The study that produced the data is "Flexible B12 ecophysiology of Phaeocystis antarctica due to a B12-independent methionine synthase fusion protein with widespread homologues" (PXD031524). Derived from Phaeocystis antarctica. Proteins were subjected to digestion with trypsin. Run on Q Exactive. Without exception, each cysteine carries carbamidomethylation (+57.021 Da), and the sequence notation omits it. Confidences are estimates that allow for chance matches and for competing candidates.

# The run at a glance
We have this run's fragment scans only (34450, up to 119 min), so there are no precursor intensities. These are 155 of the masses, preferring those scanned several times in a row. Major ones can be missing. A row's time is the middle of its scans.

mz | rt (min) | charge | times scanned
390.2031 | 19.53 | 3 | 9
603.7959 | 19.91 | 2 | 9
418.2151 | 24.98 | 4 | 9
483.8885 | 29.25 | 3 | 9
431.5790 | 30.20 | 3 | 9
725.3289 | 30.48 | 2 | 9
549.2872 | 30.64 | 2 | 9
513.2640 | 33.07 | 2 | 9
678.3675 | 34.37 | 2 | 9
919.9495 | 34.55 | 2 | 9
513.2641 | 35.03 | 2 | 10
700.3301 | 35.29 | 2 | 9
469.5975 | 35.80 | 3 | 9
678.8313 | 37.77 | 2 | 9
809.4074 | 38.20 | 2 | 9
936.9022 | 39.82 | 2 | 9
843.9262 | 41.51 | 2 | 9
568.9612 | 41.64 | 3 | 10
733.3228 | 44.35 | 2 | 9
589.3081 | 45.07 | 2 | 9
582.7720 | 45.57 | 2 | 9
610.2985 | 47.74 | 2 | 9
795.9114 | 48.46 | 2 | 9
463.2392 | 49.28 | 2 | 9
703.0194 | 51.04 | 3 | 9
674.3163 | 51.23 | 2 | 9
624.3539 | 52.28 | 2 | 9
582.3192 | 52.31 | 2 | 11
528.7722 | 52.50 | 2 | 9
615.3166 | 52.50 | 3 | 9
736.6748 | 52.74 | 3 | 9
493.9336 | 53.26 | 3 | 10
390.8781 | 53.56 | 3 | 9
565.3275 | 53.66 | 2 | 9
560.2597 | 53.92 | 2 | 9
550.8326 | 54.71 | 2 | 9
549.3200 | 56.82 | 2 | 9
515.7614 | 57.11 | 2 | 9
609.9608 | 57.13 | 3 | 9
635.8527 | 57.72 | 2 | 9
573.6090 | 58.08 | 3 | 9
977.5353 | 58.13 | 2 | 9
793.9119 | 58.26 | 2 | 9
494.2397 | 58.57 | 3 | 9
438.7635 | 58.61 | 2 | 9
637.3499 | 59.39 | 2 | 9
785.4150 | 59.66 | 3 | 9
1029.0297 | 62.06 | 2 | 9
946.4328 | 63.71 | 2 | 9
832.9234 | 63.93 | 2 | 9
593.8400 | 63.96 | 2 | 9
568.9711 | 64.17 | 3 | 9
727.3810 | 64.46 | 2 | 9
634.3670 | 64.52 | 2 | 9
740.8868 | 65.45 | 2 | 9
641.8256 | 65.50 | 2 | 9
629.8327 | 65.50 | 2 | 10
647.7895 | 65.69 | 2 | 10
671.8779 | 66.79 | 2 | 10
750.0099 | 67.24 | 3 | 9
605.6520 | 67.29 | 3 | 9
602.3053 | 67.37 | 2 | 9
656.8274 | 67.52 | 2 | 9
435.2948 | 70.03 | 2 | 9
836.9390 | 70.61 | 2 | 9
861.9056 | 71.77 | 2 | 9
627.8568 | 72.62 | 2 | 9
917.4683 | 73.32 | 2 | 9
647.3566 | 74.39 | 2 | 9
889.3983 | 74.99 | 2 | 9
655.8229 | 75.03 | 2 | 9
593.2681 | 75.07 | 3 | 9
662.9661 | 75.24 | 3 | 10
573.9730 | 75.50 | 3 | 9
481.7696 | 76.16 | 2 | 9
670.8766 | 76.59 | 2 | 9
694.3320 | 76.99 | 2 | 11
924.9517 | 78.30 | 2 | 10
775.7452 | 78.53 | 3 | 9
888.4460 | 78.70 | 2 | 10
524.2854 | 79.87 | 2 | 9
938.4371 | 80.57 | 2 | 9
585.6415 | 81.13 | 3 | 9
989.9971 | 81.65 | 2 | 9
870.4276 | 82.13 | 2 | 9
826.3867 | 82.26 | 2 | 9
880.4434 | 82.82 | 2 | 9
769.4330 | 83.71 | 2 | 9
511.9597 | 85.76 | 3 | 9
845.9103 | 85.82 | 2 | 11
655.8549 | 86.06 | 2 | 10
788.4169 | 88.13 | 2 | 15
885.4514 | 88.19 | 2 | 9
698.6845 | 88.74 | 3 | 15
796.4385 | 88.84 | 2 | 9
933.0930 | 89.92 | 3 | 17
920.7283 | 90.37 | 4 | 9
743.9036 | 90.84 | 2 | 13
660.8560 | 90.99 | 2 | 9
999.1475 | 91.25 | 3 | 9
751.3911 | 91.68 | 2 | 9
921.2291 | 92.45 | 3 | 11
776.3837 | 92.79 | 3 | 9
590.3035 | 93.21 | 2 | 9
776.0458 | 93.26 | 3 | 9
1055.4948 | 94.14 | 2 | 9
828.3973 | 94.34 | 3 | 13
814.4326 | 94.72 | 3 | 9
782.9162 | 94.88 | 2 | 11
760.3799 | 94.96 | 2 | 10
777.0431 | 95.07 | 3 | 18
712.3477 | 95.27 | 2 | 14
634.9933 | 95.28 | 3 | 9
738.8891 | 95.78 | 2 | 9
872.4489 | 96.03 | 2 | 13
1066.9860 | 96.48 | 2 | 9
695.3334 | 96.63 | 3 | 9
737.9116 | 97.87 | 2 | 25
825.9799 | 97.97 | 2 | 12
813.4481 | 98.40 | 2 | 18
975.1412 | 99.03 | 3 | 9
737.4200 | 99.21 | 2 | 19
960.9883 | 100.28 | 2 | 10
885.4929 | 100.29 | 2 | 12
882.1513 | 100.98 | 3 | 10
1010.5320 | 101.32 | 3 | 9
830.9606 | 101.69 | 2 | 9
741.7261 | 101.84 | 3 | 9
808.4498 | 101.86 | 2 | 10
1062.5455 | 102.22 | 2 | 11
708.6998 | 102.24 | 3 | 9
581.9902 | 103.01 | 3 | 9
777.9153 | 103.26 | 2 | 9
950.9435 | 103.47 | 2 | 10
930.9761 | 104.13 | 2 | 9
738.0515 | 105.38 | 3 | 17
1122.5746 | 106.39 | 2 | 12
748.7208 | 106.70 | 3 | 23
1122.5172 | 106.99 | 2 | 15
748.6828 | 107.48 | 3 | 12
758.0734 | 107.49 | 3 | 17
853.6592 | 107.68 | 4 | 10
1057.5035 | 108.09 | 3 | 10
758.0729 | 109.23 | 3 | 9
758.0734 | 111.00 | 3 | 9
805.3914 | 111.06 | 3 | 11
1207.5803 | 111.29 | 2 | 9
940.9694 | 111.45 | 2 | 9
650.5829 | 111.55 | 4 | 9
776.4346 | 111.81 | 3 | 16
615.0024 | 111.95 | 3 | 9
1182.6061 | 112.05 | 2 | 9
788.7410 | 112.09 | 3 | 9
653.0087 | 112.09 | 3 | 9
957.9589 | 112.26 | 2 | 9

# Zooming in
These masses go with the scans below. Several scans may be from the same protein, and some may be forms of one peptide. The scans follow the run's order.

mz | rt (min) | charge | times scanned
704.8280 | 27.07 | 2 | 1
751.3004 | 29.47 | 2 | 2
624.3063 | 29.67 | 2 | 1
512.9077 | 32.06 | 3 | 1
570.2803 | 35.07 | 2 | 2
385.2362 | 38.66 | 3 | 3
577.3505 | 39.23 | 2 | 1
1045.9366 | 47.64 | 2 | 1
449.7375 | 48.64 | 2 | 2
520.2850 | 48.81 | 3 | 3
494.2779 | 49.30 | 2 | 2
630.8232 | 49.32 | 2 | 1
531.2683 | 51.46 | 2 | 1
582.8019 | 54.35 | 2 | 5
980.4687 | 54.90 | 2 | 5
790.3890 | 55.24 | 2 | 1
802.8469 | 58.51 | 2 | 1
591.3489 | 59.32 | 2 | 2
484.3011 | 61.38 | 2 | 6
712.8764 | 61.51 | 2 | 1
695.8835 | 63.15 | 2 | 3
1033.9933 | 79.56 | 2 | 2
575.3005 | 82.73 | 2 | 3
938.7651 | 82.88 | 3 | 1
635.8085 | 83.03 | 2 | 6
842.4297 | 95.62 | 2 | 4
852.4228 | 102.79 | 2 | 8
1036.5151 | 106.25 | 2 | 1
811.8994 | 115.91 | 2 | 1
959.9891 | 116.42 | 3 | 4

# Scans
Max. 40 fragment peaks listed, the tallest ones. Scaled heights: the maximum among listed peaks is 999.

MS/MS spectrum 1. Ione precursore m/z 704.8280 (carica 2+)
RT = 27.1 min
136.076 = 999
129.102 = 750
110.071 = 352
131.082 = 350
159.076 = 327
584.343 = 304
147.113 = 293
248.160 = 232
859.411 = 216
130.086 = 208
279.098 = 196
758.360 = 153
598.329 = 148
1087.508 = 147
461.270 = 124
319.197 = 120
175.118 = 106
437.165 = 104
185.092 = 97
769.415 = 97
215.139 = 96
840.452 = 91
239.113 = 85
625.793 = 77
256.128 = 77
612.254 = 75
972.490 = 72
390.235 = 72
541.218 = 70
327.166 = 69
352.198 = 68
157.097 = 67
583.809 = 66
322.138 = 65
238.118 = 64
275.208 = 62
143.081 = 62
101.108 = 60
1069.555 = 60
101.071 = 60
Peaks accounted for:
mz,ion
147.113,y1+ +K
248.160,y2+ +T
319.197,y3+ +A
390.235,y4+ +A
461.270,y5+ +A
598.329,y6+ +H
758.360,y7+ +C
859.411,y8+ +T
972.490,y9+ +L
1087.508,y10+ +D
625.793,y11++ +Y
159.076,b2+ +SA
322.138,b3+ +Y
437.165,b4+ +D
129.102,y1-H2O+
130.086,y1-NH3+
131.082,a2+
143.081,int. AA
215.139,int. LT
279.098,int. YD
101.108,imm. K
110.071,imm. H
136.076,imm. Y
Matches:
#1 SAYDLTCHAAATK | 0.99

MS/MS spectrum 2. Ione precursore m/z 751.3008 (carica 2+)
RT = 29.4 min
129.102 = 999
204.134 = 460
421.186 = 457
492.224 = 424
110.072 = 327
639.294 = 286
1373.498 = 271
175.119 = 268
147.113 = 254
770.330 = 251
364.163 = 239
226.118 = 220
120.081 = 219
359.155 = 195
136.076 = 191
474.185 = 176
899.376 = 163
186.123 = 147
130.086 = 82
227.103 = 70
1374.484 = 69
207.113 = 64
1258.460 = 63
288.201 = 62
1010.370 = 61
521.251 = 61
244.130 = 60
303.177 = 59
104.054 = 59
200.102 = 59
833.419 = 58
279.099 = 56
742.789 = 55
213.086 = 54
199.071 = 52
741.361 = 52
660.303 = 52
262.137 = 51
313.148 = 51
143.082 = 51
Peaks accounted for: none
Matches: unidentified

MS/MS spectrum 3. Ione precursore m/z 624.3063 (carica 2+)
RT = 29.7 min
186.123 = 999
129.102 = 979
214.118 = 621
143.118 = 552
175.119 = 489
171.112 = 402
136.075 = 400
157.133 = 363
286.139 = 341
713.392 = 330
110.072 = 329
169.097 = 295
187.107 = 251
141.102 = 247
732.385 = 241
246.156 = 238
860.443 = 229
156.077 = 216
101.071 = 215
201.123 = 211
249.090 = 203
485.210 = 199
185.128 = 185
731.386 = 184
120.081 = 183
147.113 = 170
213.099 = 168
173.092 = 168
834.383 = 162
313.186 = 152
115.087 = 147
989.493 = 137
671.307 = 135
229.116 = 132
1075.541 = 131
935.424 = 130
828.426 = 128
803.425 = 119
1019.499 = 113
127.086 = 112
Peaks accounted for:
mz,ion
175.119,y1+ +R
246.156,y2+ +A
803.425,y7+
1019.499,y9+ +DT
229.116,b2+ +ID
201.123,a2+
Matches:
#1 IDDTTEVVEAR | 0.90

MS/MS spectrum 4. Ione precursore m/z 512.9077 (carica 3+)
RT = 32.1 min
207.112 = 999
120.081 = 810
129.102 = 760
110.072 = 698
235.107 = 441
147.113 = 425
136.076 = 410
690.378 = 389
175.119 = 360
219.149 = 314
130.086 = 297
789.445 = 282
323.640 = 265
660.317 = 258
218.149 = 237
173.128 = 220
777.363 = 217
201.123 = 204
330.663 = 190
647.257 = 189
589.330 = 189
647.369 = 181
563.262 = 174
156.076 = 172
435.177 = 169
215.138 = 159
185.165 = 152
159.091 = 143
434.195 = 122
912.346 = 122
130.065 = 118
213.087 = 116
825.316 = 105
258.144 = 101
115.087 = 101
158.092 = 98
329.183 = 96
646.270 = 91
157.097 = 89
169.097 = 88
Peaks accounted for:
mz,ion
147.113,y1+ +K
218.149,y2+ +A
563.262,y5+ +SEE
660.317,y6+ +P
330.663,y6++
129.102,y1-H2O+
130.086,y1-NH3+
201.123,y2-NH3+
329.183,y3-H2O+
434.195,b3-H2O+
435.177,b3-NH3+
646.270,b5-H2O+
647.257,b5-NH3+
323.640,b5-H2O++
110.072,imm. H
159.091,imm. W
Matches:
#1 QWHPDVNPSEEAK | 0.90

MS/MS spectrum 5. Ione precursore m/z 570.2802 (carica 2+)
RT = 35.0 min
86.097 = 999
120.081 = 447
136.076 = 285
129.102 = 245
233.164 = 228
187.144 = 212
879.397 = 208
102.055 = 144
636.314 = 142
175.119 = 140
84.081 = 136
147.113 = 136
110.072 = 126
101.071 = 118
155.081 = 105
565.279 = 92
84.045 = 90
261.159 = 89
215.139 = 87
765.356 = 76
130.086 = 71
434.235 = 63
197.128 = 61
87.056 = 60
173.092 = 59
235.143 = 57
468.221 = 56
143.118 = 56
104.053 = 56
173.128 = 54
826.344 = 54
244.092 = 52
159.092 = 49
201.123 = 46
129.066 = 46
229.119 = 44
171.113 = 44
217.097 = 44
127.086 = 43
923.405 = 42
Peaks accounted for:
mz,ion
175.119,y1+ +R
434.235,y4+ +STA
565.279,y5+ +M
636.314,y6+ +A
765.356,y7+ +E
879.397,y8+ +N
261.159,b2+ +IF
233.164,a2+
155.081,int. TA-H2O
173.092,int. TA
244.092,int. NE
84.045,imm. E-H2O
86.097,imm. L/I
87.056,imm. N
102.055,imm. E
104.053,imm. M
120.081,imm. F
Matches:
#1 IFNEAMSTAR | 0.99

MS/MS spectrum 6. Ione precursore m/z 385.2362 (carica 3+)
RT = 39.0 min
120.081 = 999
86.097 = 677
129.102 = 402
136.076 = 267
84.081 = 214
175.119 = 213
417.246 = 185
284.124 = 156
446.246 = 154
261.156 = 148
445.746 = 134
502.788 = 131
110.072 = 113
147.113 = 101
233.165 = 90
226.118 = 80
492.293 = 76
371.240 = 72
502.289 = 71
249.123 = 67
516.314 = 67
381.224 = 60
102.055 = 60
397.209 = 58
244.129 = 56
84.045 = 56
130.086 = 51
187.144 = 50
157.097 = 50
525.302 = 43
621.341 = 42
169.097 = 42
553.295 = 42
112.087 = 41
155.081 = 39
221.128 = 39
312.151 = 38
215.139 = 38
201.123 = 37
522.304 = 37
Peaks accounted for:
mz,ion
147.113,y1+ +K
261.156,y2+ +N
417.246,y4+ +GV
516.314,y5+ +V
525.302,b5+
129.102,y1-H2O+
130.086,y1-NH3+
244.129,y2-NH3+
284.124,int. PAD
397.209,int. PADL
553.295,int. PADLVG
84.081,imm. K-NH3
86.097,imm. L/I
Matches:
#1 LKPADLVGVNK | 0.99

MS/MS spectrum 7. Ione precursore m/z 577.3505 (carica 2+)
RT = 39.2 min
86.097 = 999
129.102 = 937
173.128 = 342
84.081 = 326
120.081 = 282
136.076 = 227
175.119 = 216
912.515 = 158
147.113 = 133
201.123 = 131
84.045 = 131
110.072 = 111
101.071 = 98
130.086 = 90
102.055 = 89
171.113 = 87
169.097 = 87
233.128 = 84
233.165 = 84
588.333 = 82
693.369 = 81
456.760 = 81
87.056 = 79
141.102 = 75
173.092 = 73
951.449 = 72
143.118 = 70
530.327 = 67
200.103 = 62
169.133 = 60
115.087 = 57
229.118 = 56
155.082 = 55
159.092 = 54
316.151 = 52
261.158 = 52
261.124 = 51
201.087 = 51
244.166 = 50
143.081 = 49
Peaks accounted for:
mz,ion
147.113,y1+ +K
261.158,y2+ +N
912.515,y9+
456.760,y9++
129.102,y1-H2O+
130.086,y1-NH3+
84.081,imm. K-NH3
86.097,imm. L/I
87.056,imm. N
Matches:
#1 LKPADLVGVNK | 0.90

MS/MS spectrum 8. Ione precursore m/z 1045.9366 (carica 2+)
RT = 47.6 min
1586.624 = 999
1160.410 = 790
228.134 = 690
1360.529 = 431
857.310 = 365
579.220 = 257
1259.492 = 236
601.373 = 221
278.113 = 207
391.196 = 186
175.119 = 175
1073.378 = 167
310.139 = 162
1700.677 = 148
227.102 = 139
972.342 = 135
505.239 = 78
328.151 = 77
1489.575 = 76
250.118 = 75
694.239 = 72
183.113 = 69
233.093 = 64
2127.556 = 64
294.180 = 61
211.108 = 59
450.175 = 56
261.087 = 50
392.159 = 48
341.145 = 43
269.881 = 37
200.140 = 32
Peaks accounted for:
mz,ion
175.119,y1+ +R
450.175,y3+ +CD
579.220,y4+ +E
694.239,y5+ +D
857.310,y6+ +Y
972.342,y7+ +D
1073.378,y8+ +T
1160.410,y9+ +S
1259.492,y10+ +V
1360.529,y11+ +T
1489.575,y12+ +E
1586.624,y13+ +P
1700.677,y14+ +N
228.134,b2+ +IN
391.196,b3+ +Y
505.239,b4+ +N
211.108,b2-NH3+
200.140,a2+
227.102,int. PE
250.118,int. NY-CO
278.113,int. NY
310.139,int. PET-H2O
328.151,int. PET
341.145,int. NPE
392.159,int. NYN
Matches:
#1 INYNPETVSTDYDECDR | 0.99

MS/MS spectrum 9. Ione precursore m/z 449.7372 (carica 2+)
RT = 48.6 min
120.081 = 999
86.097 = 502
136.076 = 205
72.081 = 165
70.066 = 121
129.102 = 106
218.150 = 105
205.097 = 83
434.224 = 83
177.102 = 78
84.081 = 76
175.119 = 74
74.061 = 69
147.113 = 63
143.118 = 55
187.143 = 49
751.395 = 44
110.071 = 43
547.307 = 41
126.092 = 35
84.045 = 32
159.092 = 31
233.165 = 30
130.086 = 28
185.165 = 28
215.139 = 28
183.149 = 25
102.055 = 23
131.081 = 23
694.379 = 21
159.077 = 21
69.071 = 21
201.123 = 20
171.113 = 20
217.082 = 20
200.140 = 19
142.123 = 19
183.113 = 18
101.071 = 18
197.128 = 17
Peaks accounted for:
mz,ion
147.113,y1+ +K
434.224,y4+ +AES
547.307,y5+ +L
694.379,y6+ +F
751.395,y7+ +G
205.097,b2+ +FG
129.102,y1-H2O+
130.086,y1-NH3+
177.102,a2+
217.082,int. ES
84.045,imm. E-H2O
84.081,imm. K-NH3
86.097,imm. L/I
102.055,imm. E
120.081,imm. F
Matches:
#1 FGFLAESK | 0.90

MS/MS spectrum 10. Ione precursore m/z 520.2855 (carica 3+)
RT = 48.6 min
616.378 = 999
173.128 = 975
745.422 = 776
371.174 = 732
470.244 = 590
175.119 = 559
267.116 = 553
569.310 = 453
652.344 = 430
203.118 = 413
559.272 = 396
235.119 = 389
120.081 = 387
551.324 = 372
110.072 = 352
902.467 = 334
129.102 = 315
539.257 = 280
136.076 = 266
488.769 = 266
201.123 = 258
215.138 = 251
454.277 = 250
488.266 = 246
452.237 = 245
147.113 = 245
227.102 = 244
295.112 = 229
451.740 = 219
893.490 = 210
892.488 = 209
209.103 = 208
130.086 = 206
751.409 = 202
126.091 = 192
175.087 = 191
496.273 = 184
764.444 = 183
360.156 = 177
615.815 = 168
Peaks accounted for:
mz,ion
147.113,y1+ +K
454.277,y4+ +HAV
551.324,y5+ +P
764.444,y7+ +VN
893.490,y8+ +E
371.174,b3+ +CPL
470.244,b4+ +V
569.310,b5+ +V
129.102,y1-H2O+
130.086,y1-NH3+
452.237,b4-H2O+
110.072,imm. H
Matches:
#1 CPLVVPEVNPHAVK | 0.99

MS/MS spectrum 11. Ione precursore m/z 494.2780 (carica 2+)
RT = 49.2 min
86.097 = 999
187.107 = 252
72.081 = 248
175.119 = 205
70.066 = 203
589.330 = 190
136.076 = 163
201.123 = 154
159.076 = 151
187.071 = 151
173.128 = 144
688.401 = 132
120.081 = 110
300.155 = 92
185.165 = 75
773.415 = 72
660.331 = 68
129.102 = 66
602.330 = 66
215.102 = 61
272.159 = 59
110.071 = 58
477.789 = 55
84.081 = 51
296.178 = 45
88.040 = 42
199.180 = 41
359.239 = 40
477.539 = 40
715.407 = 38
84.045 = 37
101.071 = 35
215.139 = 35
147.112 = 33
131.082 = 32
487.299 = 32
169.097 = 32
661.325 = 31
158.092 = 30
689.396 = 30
Peaks accounted for:
mz,ion
175.119,y1+ +R
359.239,y3+ +LA
589.330,y5+ +TE
688.401,y6+ +V
187.071,b2+ +DA
300.155,b3+ +L
158.092,y1-NH3+
88.040,a1+
159.076,a2+
272.159,a3+
173.128,int. VT-CO
201.123,int. VT
72.081,imm. V
84.045,imm. E-H2O
86.097,imm. L/I
Matches:
#1 DALVTELAR | 0.99

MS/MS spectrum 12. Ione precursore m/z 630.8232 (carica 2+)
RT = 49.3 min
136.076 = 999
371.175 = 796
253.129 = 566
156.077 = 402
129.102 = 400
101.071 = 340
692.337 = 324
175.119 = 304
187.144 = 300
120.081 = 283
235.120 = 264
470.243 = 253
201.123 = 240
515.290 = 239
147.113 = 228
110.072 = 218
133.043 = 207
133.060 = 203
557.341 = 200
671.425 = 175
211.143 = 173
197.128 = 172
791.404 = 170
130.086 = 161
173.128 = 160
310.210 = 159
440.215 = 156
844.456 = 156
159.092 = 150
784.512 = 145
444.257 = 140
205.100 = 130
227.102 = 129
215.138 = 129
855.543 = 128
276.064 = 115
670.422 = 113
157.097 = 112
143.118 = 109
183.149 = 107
Relative to scan 10, the neutral mass is about 298.20 Da lighter. Recurring here: that scan's b3+ and b4+. Shifted by that mass: scan 10's y4+ to 156.077 (y1+ here), y5+ to 253.129 (y2+ here).
Peaks accounted for:
mz,ion
156.077,y1+ +H
253.129,y2+ +P
692.337,y6+
791.404,y7+ +V
371.175,b3+ +CPL
470.243,b4+ +V
235.120,y2-H2O+
133.043,a1+
310.210,int. PLV
440.215,int. PEVN
110.072,imm. H
Matches:
#1 CPLVVPEVNPH | 0.99

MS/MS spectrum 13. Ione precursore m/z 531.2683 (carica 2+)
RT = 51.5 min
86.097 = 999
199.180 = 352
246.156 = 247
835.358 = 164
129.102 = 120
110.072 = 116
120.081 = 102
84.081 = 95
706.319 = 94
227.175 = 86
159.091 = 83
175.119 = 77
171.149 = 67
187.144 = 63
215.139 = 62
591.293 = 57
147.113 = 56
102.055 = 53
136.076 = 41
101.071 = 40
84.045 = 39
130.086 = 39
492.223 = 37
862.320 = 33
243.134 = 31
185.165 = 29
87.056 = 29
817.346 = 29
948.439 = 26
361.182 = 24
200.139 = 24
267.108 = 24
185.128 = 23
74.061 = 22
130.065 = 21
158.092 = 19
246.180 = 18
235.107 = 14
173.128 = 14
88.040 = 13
Peaks accounted for:
mz,ion
175.119,y1+ +R
246.156,y2+ +A
361.182,y3+ +D
492.223,y4+ +M
591.293,y5+ +V
706.319,y6+ +D
835.358,y7+ +E
948.439,y8+ +L
227.175,b2+ +LL
158.092,y1-NH3+
817.346,y7-H2O+
199.180,a2+
215.139,int. LE-CO
243.134,int. LE
84.045,imm. E-H2O
86.097,imm. L/I
88.040,imm. D
102.055,imm. E
Matches:
#1 LLEDVMDAR | 0.99

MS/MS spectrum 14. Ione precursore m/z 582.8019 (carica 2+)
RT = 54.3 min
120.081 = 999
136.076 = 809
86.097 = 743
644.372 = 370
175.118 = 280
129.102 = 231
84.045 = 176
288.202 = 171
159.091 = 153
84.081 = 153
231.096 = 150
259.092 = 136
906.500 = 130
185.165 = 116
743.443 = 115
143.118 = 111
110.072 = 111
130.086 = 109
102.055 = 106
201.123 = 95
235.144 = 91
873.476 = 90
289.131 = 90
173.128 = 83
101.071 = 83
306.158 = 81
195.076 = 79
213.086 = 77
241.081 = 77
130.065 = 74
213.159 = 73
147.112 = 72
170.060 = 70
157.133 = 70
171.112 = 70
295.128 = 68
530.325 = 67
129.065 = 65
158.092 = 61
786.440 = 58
Peaks accounted for:
mz,ion
175.118,y1+ +R
786.440,y7+
873.476,y8+ +S
158.092,y1-NH3+
84.045,imm. Q-NH3
86.097,imm. L/I
101.071,imm. Q
120.081,imm. F
Matches:
#1 SGFSDLQIAAR | 0.90

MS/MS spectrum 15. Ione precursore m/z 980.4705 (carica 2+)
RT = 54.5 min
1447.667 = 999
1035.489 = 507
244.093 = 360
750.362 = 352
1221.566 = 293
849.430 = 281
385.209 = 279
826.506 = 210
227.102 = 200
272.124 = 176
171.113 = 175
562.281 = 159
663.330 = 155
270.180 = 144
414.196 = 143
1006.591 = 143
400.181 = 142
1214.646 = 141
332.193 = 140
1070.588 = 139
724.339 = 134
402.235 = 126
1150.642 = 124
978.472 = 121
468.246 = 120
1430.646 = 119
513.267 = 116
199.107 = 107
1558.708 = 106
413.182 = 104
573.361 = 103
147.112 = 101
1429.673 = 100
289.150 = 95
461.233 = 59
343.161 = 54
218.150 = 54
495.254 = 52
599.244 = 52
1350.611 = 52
Peaks accounted for:
mz,ion
147.112,y1+ +K
218.150,y2+ +A
332.193,y3+ +N
461.233,y4+ +E
562.281,y5+ +T
663.330,y6+ +T
750.362,y7+ +S
849.430,y8+ +V
978.472,y9+ +E
1035.489,y10+ +G
1221.566,y11+ +W
1350.611,y12+ +E
1447.667,y13+ +P
724.339,y13++
171.113,b2+ +IG
270.180,b3+ +V
385.209,b4+ +D
513.267,b5+ +Q
1430.646,y13-NH3+
1558.708,y14-NH3+
495.254,b5-H2O+
199.107,int. PE-CO
227.102,int. PE
244.093,int. DQ
272.124,int. GVD
343.161,int. VDQ
400.181,int. GVDQ
413.182,int. PEW
599.244,int. PEWGE
Matches:
#1 IGVDQPEWGEVSTTENAK | 0.99
Probably mixed in: ATSDDGSIGSPM(+15.99)PGVIVDVK [z=2] - y5+ 573.361, y8+ 826.506, y10+ 1070.588, y12+ 1214.646

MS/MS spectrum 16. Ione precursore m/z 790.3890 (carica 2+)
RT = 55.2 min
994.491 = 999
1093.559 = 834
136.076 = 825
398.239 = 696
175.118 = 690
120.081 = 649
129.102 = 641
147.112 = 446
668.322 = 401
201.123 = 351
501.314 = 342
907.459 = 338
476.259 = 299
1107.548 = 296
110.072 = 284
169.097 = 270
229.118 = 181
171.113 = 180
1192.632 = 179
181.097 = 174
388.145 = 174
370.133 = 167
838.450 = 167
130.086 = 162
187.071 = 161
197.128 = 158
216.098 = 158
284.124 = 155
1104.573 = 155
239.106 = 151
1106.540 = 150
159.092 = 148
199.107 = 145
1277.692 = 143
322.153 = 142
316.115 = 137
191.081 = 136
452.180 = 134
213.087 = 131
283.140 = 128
Peaks accounted for:
mz,ion
175.118,y1+ +R
501.314,y4+ +QVV
907.459,y8+
994.491,y9+ +S
1093.559,y10+ +V
1192.632,y11+ +V
388.145,b4+
370.133,b4-H2O+
120.081,imm. F
Matches:
#1 DGSQVVSGSFDQVVR | 0.90

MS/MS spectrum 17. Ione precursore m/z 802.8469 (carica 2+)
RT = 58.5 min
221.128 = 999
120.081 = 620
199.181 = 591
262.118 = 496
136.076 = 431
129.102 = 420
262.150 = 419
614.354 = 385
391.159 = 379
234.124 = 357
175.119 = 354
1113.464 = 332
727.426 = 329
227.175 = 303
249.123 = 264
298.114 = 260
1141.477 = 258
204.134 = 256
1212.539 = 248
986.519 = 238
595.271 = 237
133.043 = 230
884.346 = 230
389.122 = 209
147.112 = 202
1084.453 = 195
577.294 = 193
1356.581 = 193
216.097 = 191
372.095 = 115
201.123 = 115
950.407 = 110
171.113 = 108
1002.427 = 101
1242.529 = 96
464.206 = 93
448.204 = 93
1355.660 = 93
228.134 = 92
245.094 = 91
Peaks accounted for:
mz,ion
147.112,y1+ +K
204.134,y2+ +G
448.204,y4+ +ED
595.271,y5+ +F
884.346,y7+ +CE
1084.453,y9+ +SI
1141.477,y10+ +G
1242.529,y11+ +T
1356.581,y12+ +N
249.123,b2+ +TF
129.102,y1-H2O+
221.128,a2+
120.081,imm. F
133.043,imm. C(cam)
Matches:
#1 TFNTGSICEFEDGK | 0.99

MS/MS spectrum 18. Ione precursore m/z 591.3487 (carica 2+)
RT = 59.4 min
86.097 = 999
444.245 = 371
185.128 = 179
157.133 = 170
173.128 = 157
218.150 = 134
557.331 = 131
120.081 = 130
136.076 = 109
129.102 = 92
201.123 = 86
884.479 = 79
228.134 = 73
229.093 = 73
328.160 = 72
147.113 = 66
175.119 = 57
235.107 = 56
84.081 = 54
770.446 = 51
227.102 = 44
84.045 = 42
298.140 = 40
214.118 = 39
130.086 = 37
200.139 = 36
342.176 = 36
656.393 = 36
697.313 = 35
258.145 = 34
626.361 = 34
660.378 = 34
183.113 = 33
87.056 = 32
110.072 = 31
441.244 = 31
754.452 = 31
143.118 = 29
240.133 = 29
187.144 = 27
Peaks accounted for:
mz,ion
147.113,y1+ +K
218.150,y2+ +A
444.245,y4+ +PE
557.331,y5+ +L
656.393,y6+ +V
770.446,y7+ +N
884.479,y8+ +N
185.128,b2+ +LA
129.102,y1-H2O+
130.086,y1-NH3+
200.139,y2-H2O+
201.123,y2-NH3+
157.133,a2+
214.118,int. NV
227.102,int. PE
228.134,int. IN
229.093,int. NN
298.140,int. PEA
328.160,int. NNV
342.176,int. INN
441.244,int. INNV
84.045,imm. E-H2O
84.081,imm. K-NH3
86.097,imm. L/I
87.056,imm. N
Matches:
#1 LAINNVLPEAK | 0.99

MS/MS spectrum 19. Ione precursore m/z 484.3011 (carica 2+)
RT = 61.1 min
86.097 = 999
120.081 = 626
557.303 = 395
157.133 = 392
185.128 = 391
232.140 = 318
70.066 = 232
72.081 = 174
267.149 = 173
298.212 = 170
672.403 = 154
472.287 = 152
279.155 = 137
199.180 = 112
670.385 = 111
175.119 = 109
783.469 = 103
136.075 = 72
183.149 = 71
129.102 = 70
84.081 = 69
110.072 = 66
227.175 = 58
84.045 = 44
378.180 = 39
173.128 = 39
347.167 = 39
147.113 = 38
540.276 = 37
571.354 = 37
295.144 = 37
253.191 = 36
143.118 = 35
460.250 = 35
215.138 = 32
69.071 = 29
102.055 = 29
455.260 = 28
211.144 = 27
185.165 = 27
Peaks accounted for:
mz,ion
175.119,y1+ +R
232.140,y2+ +G
347.167,y3+ +D
460.250,y4+ +L
557.303,y5+ +P
279.155,y5++
670.385,y6+ +L
783.469,y7+ +I
185.128,b2+ +AI
298.212,b3+ +I
540.276,y5-NH3+
157.133,a2+
183.149,int. LP-CO
199.180,int. II-CO
211.144,int. LP
227.175,int. II
70.066,imm. P
86.097,imm. L/I
Matches:
#1 AIILPLDGR | 0.99

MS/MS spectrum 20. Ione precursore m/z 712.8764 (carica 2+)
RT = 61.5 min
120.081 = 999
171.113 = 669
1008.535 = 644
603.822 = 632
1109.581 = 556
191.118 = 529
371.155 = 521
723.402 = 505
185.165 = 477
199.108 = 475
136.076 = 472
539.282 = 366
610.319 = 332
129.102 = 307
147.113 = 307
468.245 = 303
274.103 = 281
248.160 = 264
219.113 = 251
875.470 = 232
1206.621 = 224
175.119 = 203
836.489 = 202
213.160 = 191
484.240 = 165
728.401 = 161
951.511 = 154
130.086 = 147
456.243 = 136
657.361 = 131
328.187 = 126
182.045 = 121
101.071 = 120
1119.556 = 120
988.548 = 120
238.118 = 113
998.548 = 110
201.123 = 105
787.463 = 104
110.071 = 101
Peaks accounted for:
mz,ion
147.113,y1+ +K
248.160,y2+ +T
468.245,y4+ +GY
539.282,y5+ +A
610.319,y6+ +A
723.402,y7+ +L
836.489,y8+ +I
951.511,y9+ +D
1008.535,y10+ +G
1109.581,y11+ +T
603.822,y12++ +P
219.113,b2+ +FA
129.102,y1-H2O+
130.086,y1-NH3+
191.118,a2+
171.113,int. PT-CO
199.108,int. PT
274.103,int. TGD
371.155,int. PTGD
484.240,int. PTGDI
120.081,imm. F
136.076,imm. Y
Matches:
#1 FAPTGDILAAGYTK | 0.99

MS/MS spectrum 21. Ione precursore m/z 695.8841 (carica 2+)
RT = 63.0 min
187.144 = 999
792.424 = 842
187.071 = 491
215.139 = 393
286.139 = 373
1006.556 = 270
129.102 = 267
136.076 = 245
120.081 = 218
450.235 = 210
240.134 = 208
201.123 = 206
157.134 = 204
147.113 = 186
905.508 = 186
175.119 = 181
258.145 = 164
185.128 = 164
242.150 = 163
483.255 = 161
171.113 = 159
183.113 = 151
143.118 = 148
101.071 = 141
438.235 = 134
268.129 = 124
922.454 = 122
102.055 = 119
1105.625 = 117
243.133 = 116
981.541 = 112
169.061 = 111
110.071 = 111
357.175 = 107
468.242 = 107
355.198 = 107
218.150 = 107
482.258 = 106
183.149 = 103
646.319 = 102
Peaks accounted for:
mz,ion
147.113,y1+ +K
438.235,y3+ +QY
792.424,y7+
905.508,y8+ +L
1006.556,y9+ +T
1105.625,y10+ +V
187.071,b2+ +EG
286.139,b3+ +V
129.102,y1-H2O+
169.061,b2-H2O+
268.129,b3-H2O+
468.242,b5-H2O+
102.055,a1+
258.145,a3+
143.118,int. GL-CO
171.113,int. GL
183.113,int. VT-H2O
187.144,int. TL-CO
201.123,int. VT
215.139,int. TL
242.150,int. LQ
355.198,int. LPSG
483.255,int. PSGLQ
646.319,int. PSGLQY
101.071,imm. Q
136.076,imm. Y
Matches:
#1 EGVVTLPSGLQYK | 0.99

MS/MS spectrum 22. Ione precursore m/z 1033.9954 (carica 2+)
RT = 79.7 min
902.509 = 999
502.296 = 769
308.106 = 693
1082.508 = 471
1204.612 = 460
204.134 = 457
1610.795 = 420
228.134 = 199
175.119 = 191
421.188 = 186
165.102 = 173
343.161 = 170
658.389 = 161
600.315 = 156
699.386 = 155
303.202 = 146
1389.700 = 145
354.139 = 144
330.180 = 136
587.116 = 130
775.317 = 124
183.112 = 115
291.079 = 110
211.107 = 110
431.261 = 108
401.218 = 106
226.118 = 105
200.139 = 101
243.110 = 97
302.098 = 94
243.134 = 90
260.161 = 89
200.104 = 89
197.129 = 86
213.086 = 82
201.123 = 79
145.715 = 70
Peaks accounted for:
mz,ion
204.134,y2+ +GK
303.202,y3+ +V
431.261,y4+ +Q
502.296,y5+ +A
658.389,y7+ +GV
902.509,y9+ +PF
1204.612,y12+ +GNM
1389.700,y14+ +NA
308.106,b2+ +FC
421.188,b3+ +L
200.104,int. AQ
200.139,int. QV-CO
228.134,int. QV
243.110,int. QN
243.134,int. LE
401.218,int. PFGV
600.315,int. PFGVAQ
Matches:
#1 FCLEQNAGNMPFGVAQVGK | 0.99

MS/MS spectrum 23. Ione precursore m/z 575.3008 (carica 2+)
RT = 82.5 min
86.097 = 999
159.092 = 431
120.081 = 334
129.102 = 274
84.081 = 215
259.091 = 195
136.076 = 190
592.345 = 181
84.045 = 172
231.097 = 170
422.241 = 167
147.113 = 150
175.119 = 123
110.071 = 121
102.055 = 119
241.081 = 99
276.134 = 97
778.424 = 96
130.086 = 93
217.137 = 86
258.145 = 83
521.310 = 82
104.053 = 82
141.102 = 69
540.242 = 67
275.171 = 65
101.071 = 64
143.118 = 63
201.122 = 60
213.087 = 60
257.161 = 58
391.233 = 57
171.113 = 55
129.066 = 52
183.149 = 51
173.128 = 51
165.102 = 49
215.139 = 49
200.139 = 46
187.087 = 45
Peaks accounted for:
mz,ion
147.113,y1+ +K
275.171,y2+ +Q
422.241,y3+ +F
521.310,y4+ +V
592.345,y5+ +A
778.424,y6+ +W
259.091,b2+ +EE
129.102,y1-H2O+
130.086,y1-NH3+
257.161,y2-H2O+
258.145,y2-NH3+
241.081,b2-H2O+
540.242,b4-H2O+
102.055,a1+
231.097,a2+
143.118,int. AV-CO
171.113,int. AV
276.134,int. FQ
84.045,imm. E-H2O
84.081,imm. K-NH3
86.097,imm. L/I
101.071,imm. Q
120.081,imm. F
159.092,imm. W
Matches:
#1 EELWAVFQK | 0.99

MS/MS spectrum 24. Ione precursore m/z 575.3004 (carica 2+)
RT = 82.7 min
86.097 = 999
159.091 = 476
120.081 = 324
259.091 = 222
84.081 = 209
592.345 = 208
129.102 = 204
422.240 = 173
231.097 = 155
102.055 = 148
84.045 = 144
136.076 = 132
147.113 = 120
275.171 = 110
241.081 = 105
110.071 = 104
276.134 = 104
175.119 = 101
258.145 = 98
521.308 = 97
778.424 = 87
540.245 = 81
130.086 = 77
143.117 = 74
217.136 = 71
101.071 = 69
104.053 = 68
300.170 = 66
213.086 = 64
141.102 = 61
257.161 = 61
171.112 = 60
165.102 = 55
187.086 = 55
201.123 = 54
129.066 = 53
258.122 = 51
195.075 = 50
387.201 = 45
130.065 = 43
The same precursor as scan 23 and at about the same time. Recurring here: that scan's b2+, y1+, y2+, y3+, y4+, y5+ and y6+.
Peaks accounted for:
mz,ion
147.113,y1+ +K
275.171,y2+ +Q
422.240,y3+ +F
521.308,y4+ +V
592.345,y5+ +A
778.424,y6+ +W
259.091,b2+ +EE
129.102,y1-H2O+
130.086,y1-NH3+
257.161,y2-H2O+
258.145,y2-NH3+
241.081,b2-H2O+
540.245,b4-H2O+
102.055,a1+
231.097,a2+
143.117,int. AV-CO
171.112,int. AV
258.122,int. WA
276.134,int. FQ
300.170,int. LW
84.045,imm. E-H2O
84.081,imm. K-NH3
86.097,imm. L/I
101.071,imm. Q
120.081,imm. F
159.091,imm. W
Matches:
#1 EELWAVFQK | 0.99

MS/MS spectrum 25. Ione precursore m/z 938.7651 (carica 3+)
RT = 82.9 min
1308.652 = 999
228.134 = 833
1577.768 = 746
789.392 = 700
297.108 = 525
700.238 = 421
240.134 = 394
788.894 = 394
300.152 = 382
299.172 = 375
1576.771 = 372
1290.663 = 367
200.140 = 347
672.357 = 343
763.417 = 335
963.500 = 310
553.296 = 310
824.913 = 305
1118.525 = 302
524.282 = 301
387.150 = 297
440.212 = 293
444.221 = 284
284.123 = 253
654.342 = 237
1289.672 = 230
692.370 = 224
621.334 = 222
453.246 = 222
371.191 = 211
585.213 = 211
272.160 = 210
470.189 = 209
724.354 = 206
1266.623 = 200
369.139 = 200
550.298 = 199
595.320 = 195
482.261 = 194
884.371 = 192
Peaks accounted for:
mz,ion
297.108,y2+ +YD
300.152,b3+ +DAI
371.191,b4+ +A
672.357,b7+ +SLT
440.212,b5-H2O+
553.296,b6-H2O+
654.342,b7-H2O+
272.160,a3+
Matches:
#1 DAIASLTPAAPAAAAAAAEPEGADDDALYD | 0.60

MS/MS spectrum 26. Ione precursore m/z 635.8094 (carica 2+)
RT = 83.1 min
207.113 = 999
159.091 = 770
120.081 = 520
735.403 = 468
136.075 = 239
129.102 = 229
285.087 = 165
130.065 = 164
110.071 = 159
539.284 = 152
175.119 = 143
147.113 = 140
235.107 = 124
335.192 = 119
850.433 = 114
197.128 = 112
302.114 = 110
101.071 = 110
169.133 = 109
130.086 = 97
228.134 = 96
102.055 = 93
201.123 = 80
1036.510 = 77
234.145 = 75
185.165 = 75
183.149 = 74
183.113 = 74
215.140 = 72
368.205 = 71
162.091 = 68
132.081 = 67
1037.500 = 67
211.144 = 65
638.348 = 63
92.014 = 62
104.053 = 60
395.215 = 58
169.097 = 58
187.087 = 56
Peaks accounted for: none
Matches: unknown

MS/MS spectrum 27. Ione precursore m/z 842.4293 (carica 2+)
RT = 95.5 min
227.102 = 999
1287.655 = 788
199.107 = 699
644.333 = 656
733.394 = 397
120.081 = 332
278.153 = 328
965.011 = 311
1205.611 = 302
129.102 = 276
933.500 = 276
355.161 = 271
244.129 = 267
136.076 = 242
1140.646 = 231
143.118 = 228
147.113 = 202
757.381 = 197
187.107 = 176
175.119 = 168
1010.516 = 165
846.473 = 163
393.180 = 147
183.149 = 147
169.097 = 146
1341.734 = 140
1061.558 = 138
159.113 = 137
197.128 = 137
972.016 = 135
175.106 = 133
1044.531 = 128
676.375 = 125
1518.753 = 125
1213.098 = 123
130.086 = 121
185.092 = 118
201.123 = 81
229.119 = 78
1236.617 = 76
Peaks accounted for:
mz,ion
147.113,y1+ +K
278.153,y2+ +M
393.180,y3+ +D
676.375,y6+ +GLL
733.394,y7+ +G
846.473,y8+ +L
933.500,y9+ +S
1061.558,y10+ +Q
1287.655,y12+ +PE
644.333,y12++
757.381,y14++ +PE
129.102,y1-H2O+
130.086,y1-NH3+
1044.531,y10-NH3+
143.118,a2+
355.161,int. PEQ
Matches:
#1 GLPEPEQSLGGLLDMK | 0.90

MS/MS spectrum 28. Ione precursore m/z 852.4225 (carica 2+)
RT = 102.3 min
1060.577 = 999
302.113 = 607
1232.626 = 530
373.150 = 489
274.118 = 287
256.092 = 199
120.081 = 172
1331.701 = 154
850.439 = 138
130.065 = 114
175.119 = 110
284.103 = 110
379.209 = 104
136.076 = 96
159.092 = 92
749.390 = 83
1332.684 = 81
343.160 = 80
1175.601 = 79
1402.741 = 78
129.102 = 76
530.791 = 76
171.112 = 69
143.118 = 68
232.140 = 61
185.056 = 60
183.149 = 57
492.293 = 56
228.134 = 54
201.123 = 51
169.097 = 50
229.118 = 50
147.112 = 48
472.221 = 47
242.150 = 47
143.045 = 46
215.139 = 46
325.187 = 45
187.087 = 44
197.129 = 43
Peaks accounted for:
mz,ion
175.119,y1+ +R
232.140,y2+ +G
379.209,y3+ +F
492.293,y4+ +I
749.390,y6+ +QE
850.439,y7+ +T
1060.577,y9+ +PL
530.791,y9++
1175.601,y10+ +D
1232.626,y11+ +G
1331.701,y12+ +V
1402.741,y13+ +A
302.113,b2+ +DW
373.150,b3+ +A
472.221,b4+ +V
284.103,b2-H2O+
274.118,a2+
143.118,int. AV-CO
171.112,int. AV
197.129,int. LT-H2O
215.139,int. LT
228.134,int. AVG
343.160,int. AVGD
120.081,imm. F
159.092,imm. W
Matches:
#1 DWAVGDPLTQEIFGR | 0.99

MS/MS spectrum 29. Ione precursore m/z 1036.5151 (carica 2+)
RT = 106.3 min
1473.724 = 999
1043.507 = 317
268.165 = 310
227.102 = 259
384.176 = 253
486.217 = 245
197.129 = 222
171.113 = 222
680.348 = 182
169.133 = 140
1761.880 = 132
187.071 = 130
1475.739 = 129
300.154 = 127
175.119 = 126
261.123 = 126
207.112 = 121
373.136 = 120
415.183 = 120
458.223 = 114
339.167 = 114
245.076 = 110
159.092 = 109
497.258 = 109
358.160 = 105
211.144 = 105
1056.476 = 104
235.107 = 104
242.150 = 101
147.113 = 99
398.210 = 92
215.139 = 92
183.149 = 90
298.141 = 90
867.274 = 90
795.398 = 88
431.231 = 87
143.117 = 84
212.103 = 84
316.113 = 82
Peaks accounted for:
mz,ion
147.113,y1+ +K
795.398,y7+
1043.507,y9+ +TF
1473.724,y13+
187.071,b2+ +AD
316.113,b3+ +E
486.217,b5+ +LG
458.223,a5+
268.165,int. GIP
300.154,int. ELG
358.160,int. DEL
415.183,int. DELG
431.231,int. GIPY
Matches:
#1 ADELGIPYAVTFDFDTIGK | 0.90

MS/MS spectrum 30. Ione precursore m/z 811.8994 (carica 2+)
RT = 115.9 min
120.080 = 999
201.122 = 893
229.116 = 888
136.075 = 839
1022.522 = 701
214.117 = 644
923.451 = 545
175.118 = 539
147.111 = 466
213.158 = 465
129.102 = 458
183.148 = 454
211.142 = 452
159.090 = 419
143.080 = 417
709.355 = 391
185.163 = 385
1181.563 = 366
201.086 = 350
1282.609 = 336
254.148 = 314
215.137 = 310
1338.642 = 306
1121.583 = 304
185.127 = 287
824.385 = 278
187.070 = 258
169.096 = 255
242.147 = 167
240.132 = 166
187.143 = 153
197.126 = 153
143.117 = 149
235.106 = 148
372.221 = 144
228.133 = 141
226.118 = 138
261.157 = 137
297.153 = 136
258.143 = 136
Peaks accounted for:
mz,ion
175.118,y1+ +R
709.355,y6+
824.385,y7+ +D
923.451,y8+ +V
1022.522,y9+ +V
1121.583,y10+ +V
1338.642,y12+ +GC
143.080,b2+ +AA
214.117,b3+ +A
120.080,imm. F
Matches:
#1 AAAAGCVVVDNSSVFR | 0.99

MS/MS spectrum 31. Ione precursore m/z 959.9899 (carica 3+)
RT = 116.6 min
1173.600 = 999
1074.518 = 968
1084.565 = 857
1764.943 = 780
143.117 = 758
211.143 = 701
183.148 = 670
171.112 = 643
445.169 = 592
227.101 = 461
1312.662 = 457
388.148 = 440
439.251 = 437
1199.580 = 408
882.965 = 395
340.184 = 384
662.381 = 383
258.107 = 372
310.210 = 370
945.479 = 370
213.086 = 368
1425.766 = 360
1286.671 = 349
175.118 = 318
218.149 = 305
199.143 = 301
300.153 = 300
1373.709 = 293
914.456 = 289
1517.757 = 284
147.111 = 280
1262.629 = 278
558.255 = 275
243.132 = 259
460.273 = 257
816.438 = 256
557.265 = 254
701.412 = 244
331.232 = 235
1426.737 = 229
Peaks accounted for: none
Matches: unidentified
Seems to contain ions of: GLETGSSLVEEDQLELAK [z=2] - y1+ 147.111, b2+ 171.112, y2+ 218.149, b3+ 300.153, y3+ 331.232, y4+ 460.273, y10+ 1173.600, y12+ 1373.709

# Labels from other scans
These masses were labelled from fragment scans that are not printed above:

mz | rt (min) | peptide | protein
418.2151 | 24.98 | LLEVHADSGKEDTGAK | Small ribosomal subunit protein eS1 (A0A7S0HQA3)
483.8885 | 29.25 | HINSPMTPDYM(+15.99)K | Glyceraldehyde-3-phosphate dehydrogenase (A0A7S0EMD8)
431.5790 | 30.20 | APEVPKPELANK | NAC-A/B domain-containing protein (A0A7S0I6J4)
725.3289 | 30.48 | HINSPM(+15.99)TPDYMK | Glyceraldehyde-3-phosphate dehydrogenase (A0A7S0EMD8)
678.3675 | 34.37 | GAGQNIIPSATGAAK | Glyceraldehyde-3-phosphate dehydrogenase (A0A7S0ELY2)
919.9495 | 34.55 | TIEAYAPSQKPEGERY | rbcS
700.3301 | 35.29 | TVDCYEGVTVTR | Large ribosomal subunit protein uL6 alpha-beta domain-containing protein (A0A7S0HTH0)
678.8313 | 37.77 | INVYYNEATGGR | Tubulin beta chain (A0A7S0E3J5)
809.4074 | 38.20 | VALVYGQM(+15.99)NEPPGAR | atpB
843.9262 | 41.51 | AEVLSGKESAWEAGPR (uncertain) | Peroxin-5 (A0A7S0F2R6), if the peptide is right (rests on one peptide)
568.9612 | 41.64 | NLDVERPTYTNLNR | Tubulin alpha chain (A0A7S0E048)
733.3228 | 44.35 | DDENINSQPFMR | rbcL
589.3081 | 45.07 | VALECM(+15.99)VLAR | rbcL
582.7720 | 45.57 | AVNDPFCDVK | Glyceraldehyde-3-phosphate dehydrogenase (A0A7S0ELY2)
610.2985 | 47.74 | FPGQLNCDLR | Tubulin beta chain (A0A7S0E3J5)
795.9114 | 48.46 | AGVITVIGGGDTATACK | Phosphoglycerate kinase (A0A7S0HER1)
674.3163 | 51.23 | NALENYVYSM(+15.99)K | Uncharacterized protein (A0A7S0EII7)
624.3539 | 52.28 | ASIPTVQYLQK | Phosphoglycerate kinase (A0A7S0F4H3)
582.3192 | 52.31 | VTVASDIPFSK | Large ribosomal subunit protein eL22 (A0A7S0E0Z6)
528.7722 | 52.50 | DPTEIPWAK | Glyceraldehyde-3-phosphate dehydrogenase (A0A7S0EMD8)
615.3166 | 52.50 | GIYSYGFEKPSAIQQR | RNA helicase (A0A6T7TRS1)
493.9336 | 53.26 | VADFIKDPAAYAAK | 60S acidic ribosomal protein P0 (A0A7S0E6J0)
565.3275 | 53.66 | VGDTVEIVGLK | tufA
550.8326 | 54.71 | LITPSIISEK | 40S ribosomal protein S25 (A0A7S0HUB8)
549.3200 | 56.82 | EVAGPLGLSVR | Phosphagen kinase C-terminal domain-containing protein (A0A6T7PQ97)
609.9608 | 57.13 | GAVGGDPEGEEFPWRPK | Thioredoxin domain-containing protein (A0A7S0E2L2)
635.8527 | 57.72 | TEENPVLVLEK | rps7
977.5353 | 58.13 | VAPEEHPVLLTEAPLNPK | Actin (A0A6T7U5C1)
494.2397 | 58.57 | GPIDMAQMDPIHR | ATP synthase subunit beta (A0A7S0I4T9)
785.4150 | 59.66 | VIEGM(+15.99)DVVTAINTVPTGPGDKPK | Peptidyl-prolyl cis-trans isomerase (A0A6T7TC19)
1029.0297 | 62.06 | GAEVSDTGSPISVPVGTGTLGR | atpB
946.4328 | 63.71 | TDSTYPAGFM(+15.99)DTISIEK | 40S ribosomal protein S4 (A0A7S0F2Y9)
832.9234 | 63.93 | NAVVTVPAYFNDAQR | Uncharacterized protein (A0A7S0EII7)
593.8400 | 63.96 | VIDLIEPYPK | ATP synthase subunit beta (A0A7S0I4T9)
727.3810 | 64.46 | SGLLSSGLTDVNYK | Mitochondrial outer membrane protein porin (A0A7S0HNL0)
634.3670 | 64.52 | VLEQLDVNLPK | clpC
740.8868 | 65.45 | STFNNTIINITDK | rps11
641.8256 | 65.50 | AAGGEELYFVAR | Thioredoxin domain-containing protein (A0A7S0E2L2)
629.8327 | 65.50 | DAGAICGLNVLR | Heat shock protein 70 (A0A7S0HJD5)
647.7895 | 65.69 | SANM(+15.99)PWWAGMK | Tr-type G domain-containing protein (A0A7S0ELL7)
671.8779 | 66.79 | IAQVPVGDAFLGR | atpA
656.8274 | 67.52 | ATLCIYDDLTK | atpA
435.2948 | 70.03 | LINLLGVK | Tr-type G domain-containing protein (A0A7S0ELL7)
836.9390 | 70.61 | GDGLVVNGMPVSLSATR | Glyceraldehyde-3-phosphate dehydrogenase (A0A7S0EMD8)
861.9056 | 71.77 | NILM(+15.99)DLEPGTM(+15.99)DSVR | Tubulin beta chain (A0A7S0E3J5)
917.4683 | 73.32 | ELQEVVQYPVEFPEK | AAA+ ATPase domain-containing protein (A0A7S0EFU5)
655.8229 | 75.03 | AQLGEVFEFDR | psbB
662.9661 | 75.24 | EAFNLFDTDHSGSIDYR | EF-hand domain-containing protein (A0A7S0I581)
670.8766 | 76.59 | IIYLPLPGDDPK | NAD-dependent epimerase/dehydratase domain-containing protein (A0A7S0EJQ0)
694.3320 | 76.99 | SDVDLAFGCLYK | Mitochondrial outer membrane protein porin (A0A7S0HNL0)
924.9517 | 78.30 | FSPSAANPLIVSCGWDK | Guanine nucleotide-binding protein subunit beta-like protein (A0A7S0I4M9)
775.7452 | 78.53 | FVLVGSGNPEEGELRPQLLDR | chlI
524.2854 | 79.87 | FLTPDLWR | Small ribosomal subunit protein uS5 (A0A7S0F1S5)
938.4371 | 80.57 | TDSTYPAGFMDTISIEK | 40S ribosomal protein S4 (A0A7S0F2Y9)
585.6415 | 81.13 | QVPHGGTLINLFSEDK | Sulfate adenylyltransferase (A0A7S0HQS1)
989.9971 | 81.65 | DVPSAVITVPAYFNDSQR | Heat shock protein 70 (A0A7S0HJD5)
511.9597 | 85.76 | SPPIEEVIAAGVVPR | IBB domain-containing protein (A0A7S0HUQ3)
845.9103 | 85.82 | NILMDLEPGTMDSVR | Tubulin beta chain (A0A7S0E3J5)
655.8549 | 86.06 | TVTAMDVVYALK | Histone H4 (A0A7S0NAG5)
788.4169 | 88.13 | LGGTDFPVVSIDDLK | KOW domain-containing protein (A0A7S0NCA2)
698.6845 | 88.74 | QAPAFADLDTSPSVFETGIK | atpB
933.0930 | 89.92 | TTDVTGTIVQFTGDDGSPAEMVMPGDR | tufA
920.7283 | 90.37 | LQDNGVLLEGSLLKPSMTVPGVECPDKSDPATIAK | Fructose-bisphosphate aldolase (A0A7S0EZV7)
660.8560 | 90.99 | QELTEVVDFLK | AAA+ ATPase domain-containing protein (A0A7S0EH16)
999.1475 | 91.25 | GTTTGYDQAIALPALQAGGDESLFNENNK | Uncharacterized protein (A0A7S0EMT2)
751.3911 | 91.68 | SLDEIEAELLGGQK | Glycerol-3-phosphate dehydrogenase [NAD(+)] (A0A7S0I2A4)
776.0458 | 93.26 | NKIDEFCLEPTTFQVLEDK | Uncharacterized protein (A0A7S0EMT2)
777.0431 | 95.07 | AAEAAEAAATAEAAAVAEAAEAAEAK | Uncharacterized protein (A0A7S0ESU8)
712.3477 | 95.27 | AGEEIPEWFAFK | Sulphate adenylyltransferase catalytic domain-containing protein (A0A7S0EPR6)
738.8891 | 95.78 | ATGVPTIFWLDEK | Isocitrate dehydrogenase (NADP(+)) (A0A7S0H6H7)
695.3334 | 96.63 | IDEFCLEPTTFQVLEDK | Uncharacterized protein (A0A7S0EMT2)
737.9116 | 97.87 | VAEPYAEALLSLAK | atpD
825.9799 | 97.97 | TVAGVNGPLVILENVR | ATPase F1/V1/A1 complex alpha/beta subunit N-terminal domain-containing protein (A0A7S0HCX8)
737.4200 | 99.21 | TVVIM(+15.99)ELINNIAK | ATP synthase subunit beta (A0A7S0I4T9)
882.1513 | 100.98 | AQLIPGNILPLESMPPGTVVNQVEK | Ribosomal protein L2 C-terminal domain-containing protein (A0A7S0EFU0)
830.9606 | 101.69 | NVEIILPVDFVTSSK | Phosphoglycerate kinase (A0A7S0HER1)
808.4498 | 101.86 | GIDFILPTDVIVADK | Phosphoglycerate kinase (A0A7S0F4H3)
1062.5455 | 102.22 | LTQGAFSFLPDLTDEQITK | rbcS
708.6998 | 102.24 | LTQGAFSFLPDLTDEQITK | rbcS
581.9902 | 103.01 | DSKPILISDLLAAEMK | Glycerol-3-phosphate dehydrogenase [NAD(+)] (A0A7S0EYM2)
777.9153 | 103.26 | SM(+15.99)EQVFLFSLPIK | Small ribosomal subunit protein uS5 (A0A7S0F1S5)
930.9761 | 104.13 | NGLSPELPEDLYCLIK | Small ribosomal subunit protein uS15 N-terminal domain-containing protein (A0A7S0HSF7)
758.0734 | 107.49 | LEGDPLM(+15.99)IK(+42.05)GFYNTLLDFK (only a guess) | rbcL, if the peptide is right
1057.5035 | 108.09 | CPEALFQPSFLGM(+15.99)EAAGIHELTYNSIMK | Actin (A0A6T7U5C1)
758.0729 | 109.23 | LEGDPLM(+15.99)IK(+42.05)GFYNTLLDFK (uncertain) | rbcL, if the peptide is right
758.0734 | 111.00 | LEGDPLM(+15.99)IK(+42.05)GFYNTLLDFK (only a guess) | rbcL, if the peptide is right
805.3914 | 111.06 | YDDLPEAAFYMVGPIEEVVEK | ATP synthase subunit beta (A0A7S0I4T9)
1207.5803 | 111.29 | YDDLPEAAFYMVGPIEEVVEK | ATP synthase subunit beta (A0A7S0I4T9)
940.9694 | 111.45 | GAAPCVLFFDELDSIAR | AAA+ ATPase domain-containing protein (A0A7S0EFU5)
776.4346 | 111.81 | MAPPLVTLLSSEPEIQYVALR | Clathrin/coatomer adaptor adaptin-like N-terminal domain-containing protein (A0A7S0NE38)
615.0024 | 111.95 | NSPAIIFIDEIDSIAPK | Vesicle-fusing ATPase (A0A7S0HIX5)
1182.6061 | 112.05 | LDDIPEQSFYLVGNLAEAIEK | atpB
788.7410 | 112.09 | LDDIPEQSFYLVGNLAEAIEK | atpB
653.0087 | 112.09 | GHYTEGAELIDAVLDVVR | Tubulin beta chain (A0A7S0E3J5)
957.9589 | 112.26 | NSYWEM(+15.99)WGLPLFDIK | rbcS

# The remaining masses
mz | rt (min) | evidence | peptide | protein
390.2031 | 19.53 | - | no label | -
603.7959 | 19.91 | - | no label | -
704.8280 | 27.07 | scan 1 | SAYDLTCHAAATK | glycine--tRNA ligase (A0A7S0HU55)
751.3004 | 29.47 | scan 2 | no label | -
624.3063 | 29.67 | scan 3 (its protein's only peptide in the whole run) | IDDTTEVVEAR | Adenylate kinase (A0A7S0I340) (rests on one peptide)
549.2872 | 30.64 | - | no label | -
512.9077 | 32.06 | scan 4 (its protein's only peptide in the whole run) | QWHPDVNPSEEAK | Uncharacterized protein (A0A7S0NGF3) (rests on one peptide)
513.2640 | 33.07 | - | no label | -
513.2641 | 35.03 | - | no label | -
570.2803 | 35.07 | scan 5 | IFNEAMSTAR | AAA ATPase AAA+ lid domain-containing protein (A0A7S0EFT2)
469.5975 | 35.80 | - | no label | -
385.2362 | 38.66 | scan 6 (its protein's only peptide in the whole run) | LKPADLVGVNK | Proteasomal ATPase second OB domain-containing protein (A0A7S0EHA5) (rests on one peptide)
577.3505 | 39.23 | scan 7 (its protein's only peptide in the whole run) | LKPADLVGVNK | Proteasomal ATPase second OB domain-containing protein (A0A7S0EHA5) (rests on one peptide)
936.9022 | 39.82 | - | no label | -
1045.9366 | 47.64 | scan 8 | INYNPETVSTDYDECDR | a variant or close relative of carbamoyl-phosphate synthase (ammonia) (A0A7S0E0L7)
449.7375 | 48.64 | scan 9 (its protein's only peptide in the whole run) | FGFLAESK | Chlorophyll a-b binding protein, chloroplastic (A0A7S0I5U4) (rests on one peptide)
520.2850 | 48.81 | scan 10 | CPLVVPEVNPHAVK | Semialdehyde dehydrogenase NAD-binding domain-containing protein (A0A7S0I1P1)
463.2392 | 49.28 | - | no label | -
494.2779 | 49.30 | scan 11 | DALVTELAR | peptidylprolyl isomerase (A0A7S0NF69)
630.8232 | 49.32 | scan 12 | CPLVVPEVNPH | Semialdehyde dehydrogenase NAD-binding domain-containing protein (A0A7S0I1P1)
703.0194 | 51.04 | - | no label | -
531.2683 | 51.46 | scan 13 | LLEDVMDAR | glycine--tRNA ligase (A0A7S0HU55)
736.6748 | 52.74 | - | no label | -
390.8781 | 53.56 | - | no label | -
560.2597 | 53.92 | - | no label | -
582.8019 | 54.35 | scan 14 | SGFSDLQIAAR | carbamoyl-phosphate synthase (ammonia) (A0A7S0E0L7)
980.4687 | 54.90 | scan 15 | IGVDQPEWGEVSTTENAK | carbamoyl-phosphate synthase (ammonia) (A0A7S0E0L7)
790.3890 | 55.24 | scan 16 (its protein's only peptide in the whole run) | DGSQVVSGSFDQVVR | WD40 repeat-containing protein SMU1 (A0A7S0HN51) (rests on one peptide)
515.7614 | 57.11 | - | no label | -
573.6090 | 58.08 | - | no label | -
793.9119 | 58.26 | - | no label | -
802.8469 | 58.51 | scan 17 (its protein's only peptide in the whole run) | TFNTGSICEFEDGK | Uncharacterized protein (A0A7S0I0D0) (rests on one peptide)
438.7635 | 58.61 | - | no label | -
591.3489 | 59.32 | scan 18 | LAINNVLPEAK | Uncharacterized protein (A0A7S0HBH7)
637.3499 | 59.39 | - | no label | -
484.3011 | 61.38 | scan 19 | AIILPLDGR | glycine--tRNA ligase (A0A7S0HU55)
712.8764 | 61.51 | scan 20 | FAPTGDILAAGYTK | Uncharacterized protein (A0A7S0HBH7)
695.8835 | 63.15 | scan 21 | EGVVTLPSGLQYK | peptidylprolyl isomerase (A0A7S0NF69)
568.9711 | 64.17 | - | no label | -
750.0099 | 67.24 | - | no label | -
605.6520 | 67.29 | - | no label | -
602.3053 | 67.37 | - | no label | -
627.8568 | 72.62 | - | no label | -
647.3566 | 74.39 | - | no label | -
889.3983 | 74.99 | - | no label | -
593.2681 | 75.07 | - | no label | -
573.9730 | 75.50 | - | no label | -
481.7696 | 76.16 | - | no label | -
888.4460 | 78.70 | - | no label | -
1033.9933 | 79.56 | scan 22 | FCLEQNAGNMPFGVAQVGK | glycine--tRNA ligase (A0A7S0HU55)
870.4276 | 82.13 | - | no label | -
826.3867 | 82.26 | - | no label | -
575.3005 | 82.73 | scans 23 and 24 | EELWAVFQK | glycine--tRNA ligase (A0A7S0HU55)
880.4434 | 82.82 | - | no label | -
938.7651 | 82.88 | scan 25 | DAIASLTPAAPAAAAAAAEPEGADDDALYD (uncertain) | AAA ATPase AAA+ lid domain-containing protein (A0A7S0EFT2), if the peptide is right
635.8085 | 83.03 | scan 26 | no label | -
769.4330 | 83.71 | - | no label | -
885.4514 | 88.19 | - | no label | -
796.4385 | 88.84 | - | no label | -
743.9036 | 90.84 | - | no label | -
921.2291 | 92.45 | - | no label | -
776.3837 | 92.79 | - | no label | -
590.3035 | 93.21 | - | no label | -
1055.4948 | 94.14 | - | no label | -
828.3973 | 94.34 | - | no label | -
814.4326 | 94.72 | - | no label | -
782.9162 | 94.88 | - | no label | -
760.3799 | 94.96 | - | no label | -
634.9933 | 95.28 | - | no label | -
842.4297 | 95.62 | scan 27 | GLPEPEQSLGGLLDMK | AAA ATPase AAA+ lid domain-containing protein (A0A7S0EFT2)
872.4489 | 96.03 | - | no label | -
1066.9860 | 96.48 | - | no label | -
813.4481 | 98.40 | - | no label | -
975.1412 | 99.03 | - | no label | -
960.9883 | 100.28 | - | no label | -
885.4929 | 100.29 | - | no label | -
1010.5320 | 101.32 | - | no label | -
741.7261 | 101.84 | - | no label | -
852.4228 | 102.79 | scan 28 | DWAVGDPLTQEIFGR | Semialdehyde dehydrogenase NAD-binding domain-containing protein (A0A7S0I1P1)
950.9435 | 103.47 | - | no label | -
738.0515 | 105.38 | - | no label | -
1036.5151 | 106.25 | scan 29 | ADELGIPYAVTFDFDTIGK | glycine--tRNA ligase (A0A7S0HU55)
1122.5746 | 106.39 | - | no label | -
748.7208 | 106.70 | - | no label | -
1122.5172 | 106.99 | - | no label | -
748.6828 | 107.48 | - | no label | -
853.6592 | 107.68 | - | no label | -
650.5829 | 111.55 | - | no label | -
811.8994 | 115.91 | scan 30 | AAAAGCVVVDNSSVFR | Semialdehyde dehydrogenase NAD-binding domain-containing protein (A0A7S0I1P1)
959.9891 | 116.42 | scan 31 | no label | -

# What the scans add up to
- Scans 1, 13, 19, 22, 23, 24 and 29: 6 peptides of glycine--tRNA ligase (PANT1444_LOCUS16944, A0A7S0HU55). These scans cover residues 125-133, 160-168, 218-236, 373-385, 542-550 and 591-609 of its 712 residues.
- Scans 5 and 27: 2 peptides of AAA ATPase AAA+ lid domain-containing protein (PANT1444_LOCUS8167, A0A7S0EFT2). These scans cover residues 81-106 of its 166 residues. Scan 25 may belong here too.
- Scans 8, 14 and 15: 3 peptides of carbamoyl-phosphate synthase (ammonia) (PANT1444_LOCUS1859, A0A7S0E0L7) or of its close relatives.
- Scans 10, 12, 28 and 30: 4 peptides of Semialdehyde dehydrogenase NAD-binding domain-containing protein (PANT1444_LOCUS19411, A0A7S0I1P1). These scans cover residues 89-104, 109-122 and 179-193 of its 236 residues.
- Scans 11 and 21: 2 peptides of peptidylprolyl isomerase (PANT1444_LOCUS20261, A0A7S0NF69). These scans cover residues 32-44 and 182-190 of its 221 residues.
- Scans 18 and 20: 2 peptides of Uncharacterized protein (PANT1444_LOCUS2509, A0A7S0HBH7). These scans cover residues 100-113 and 161-171 of its 220 residues.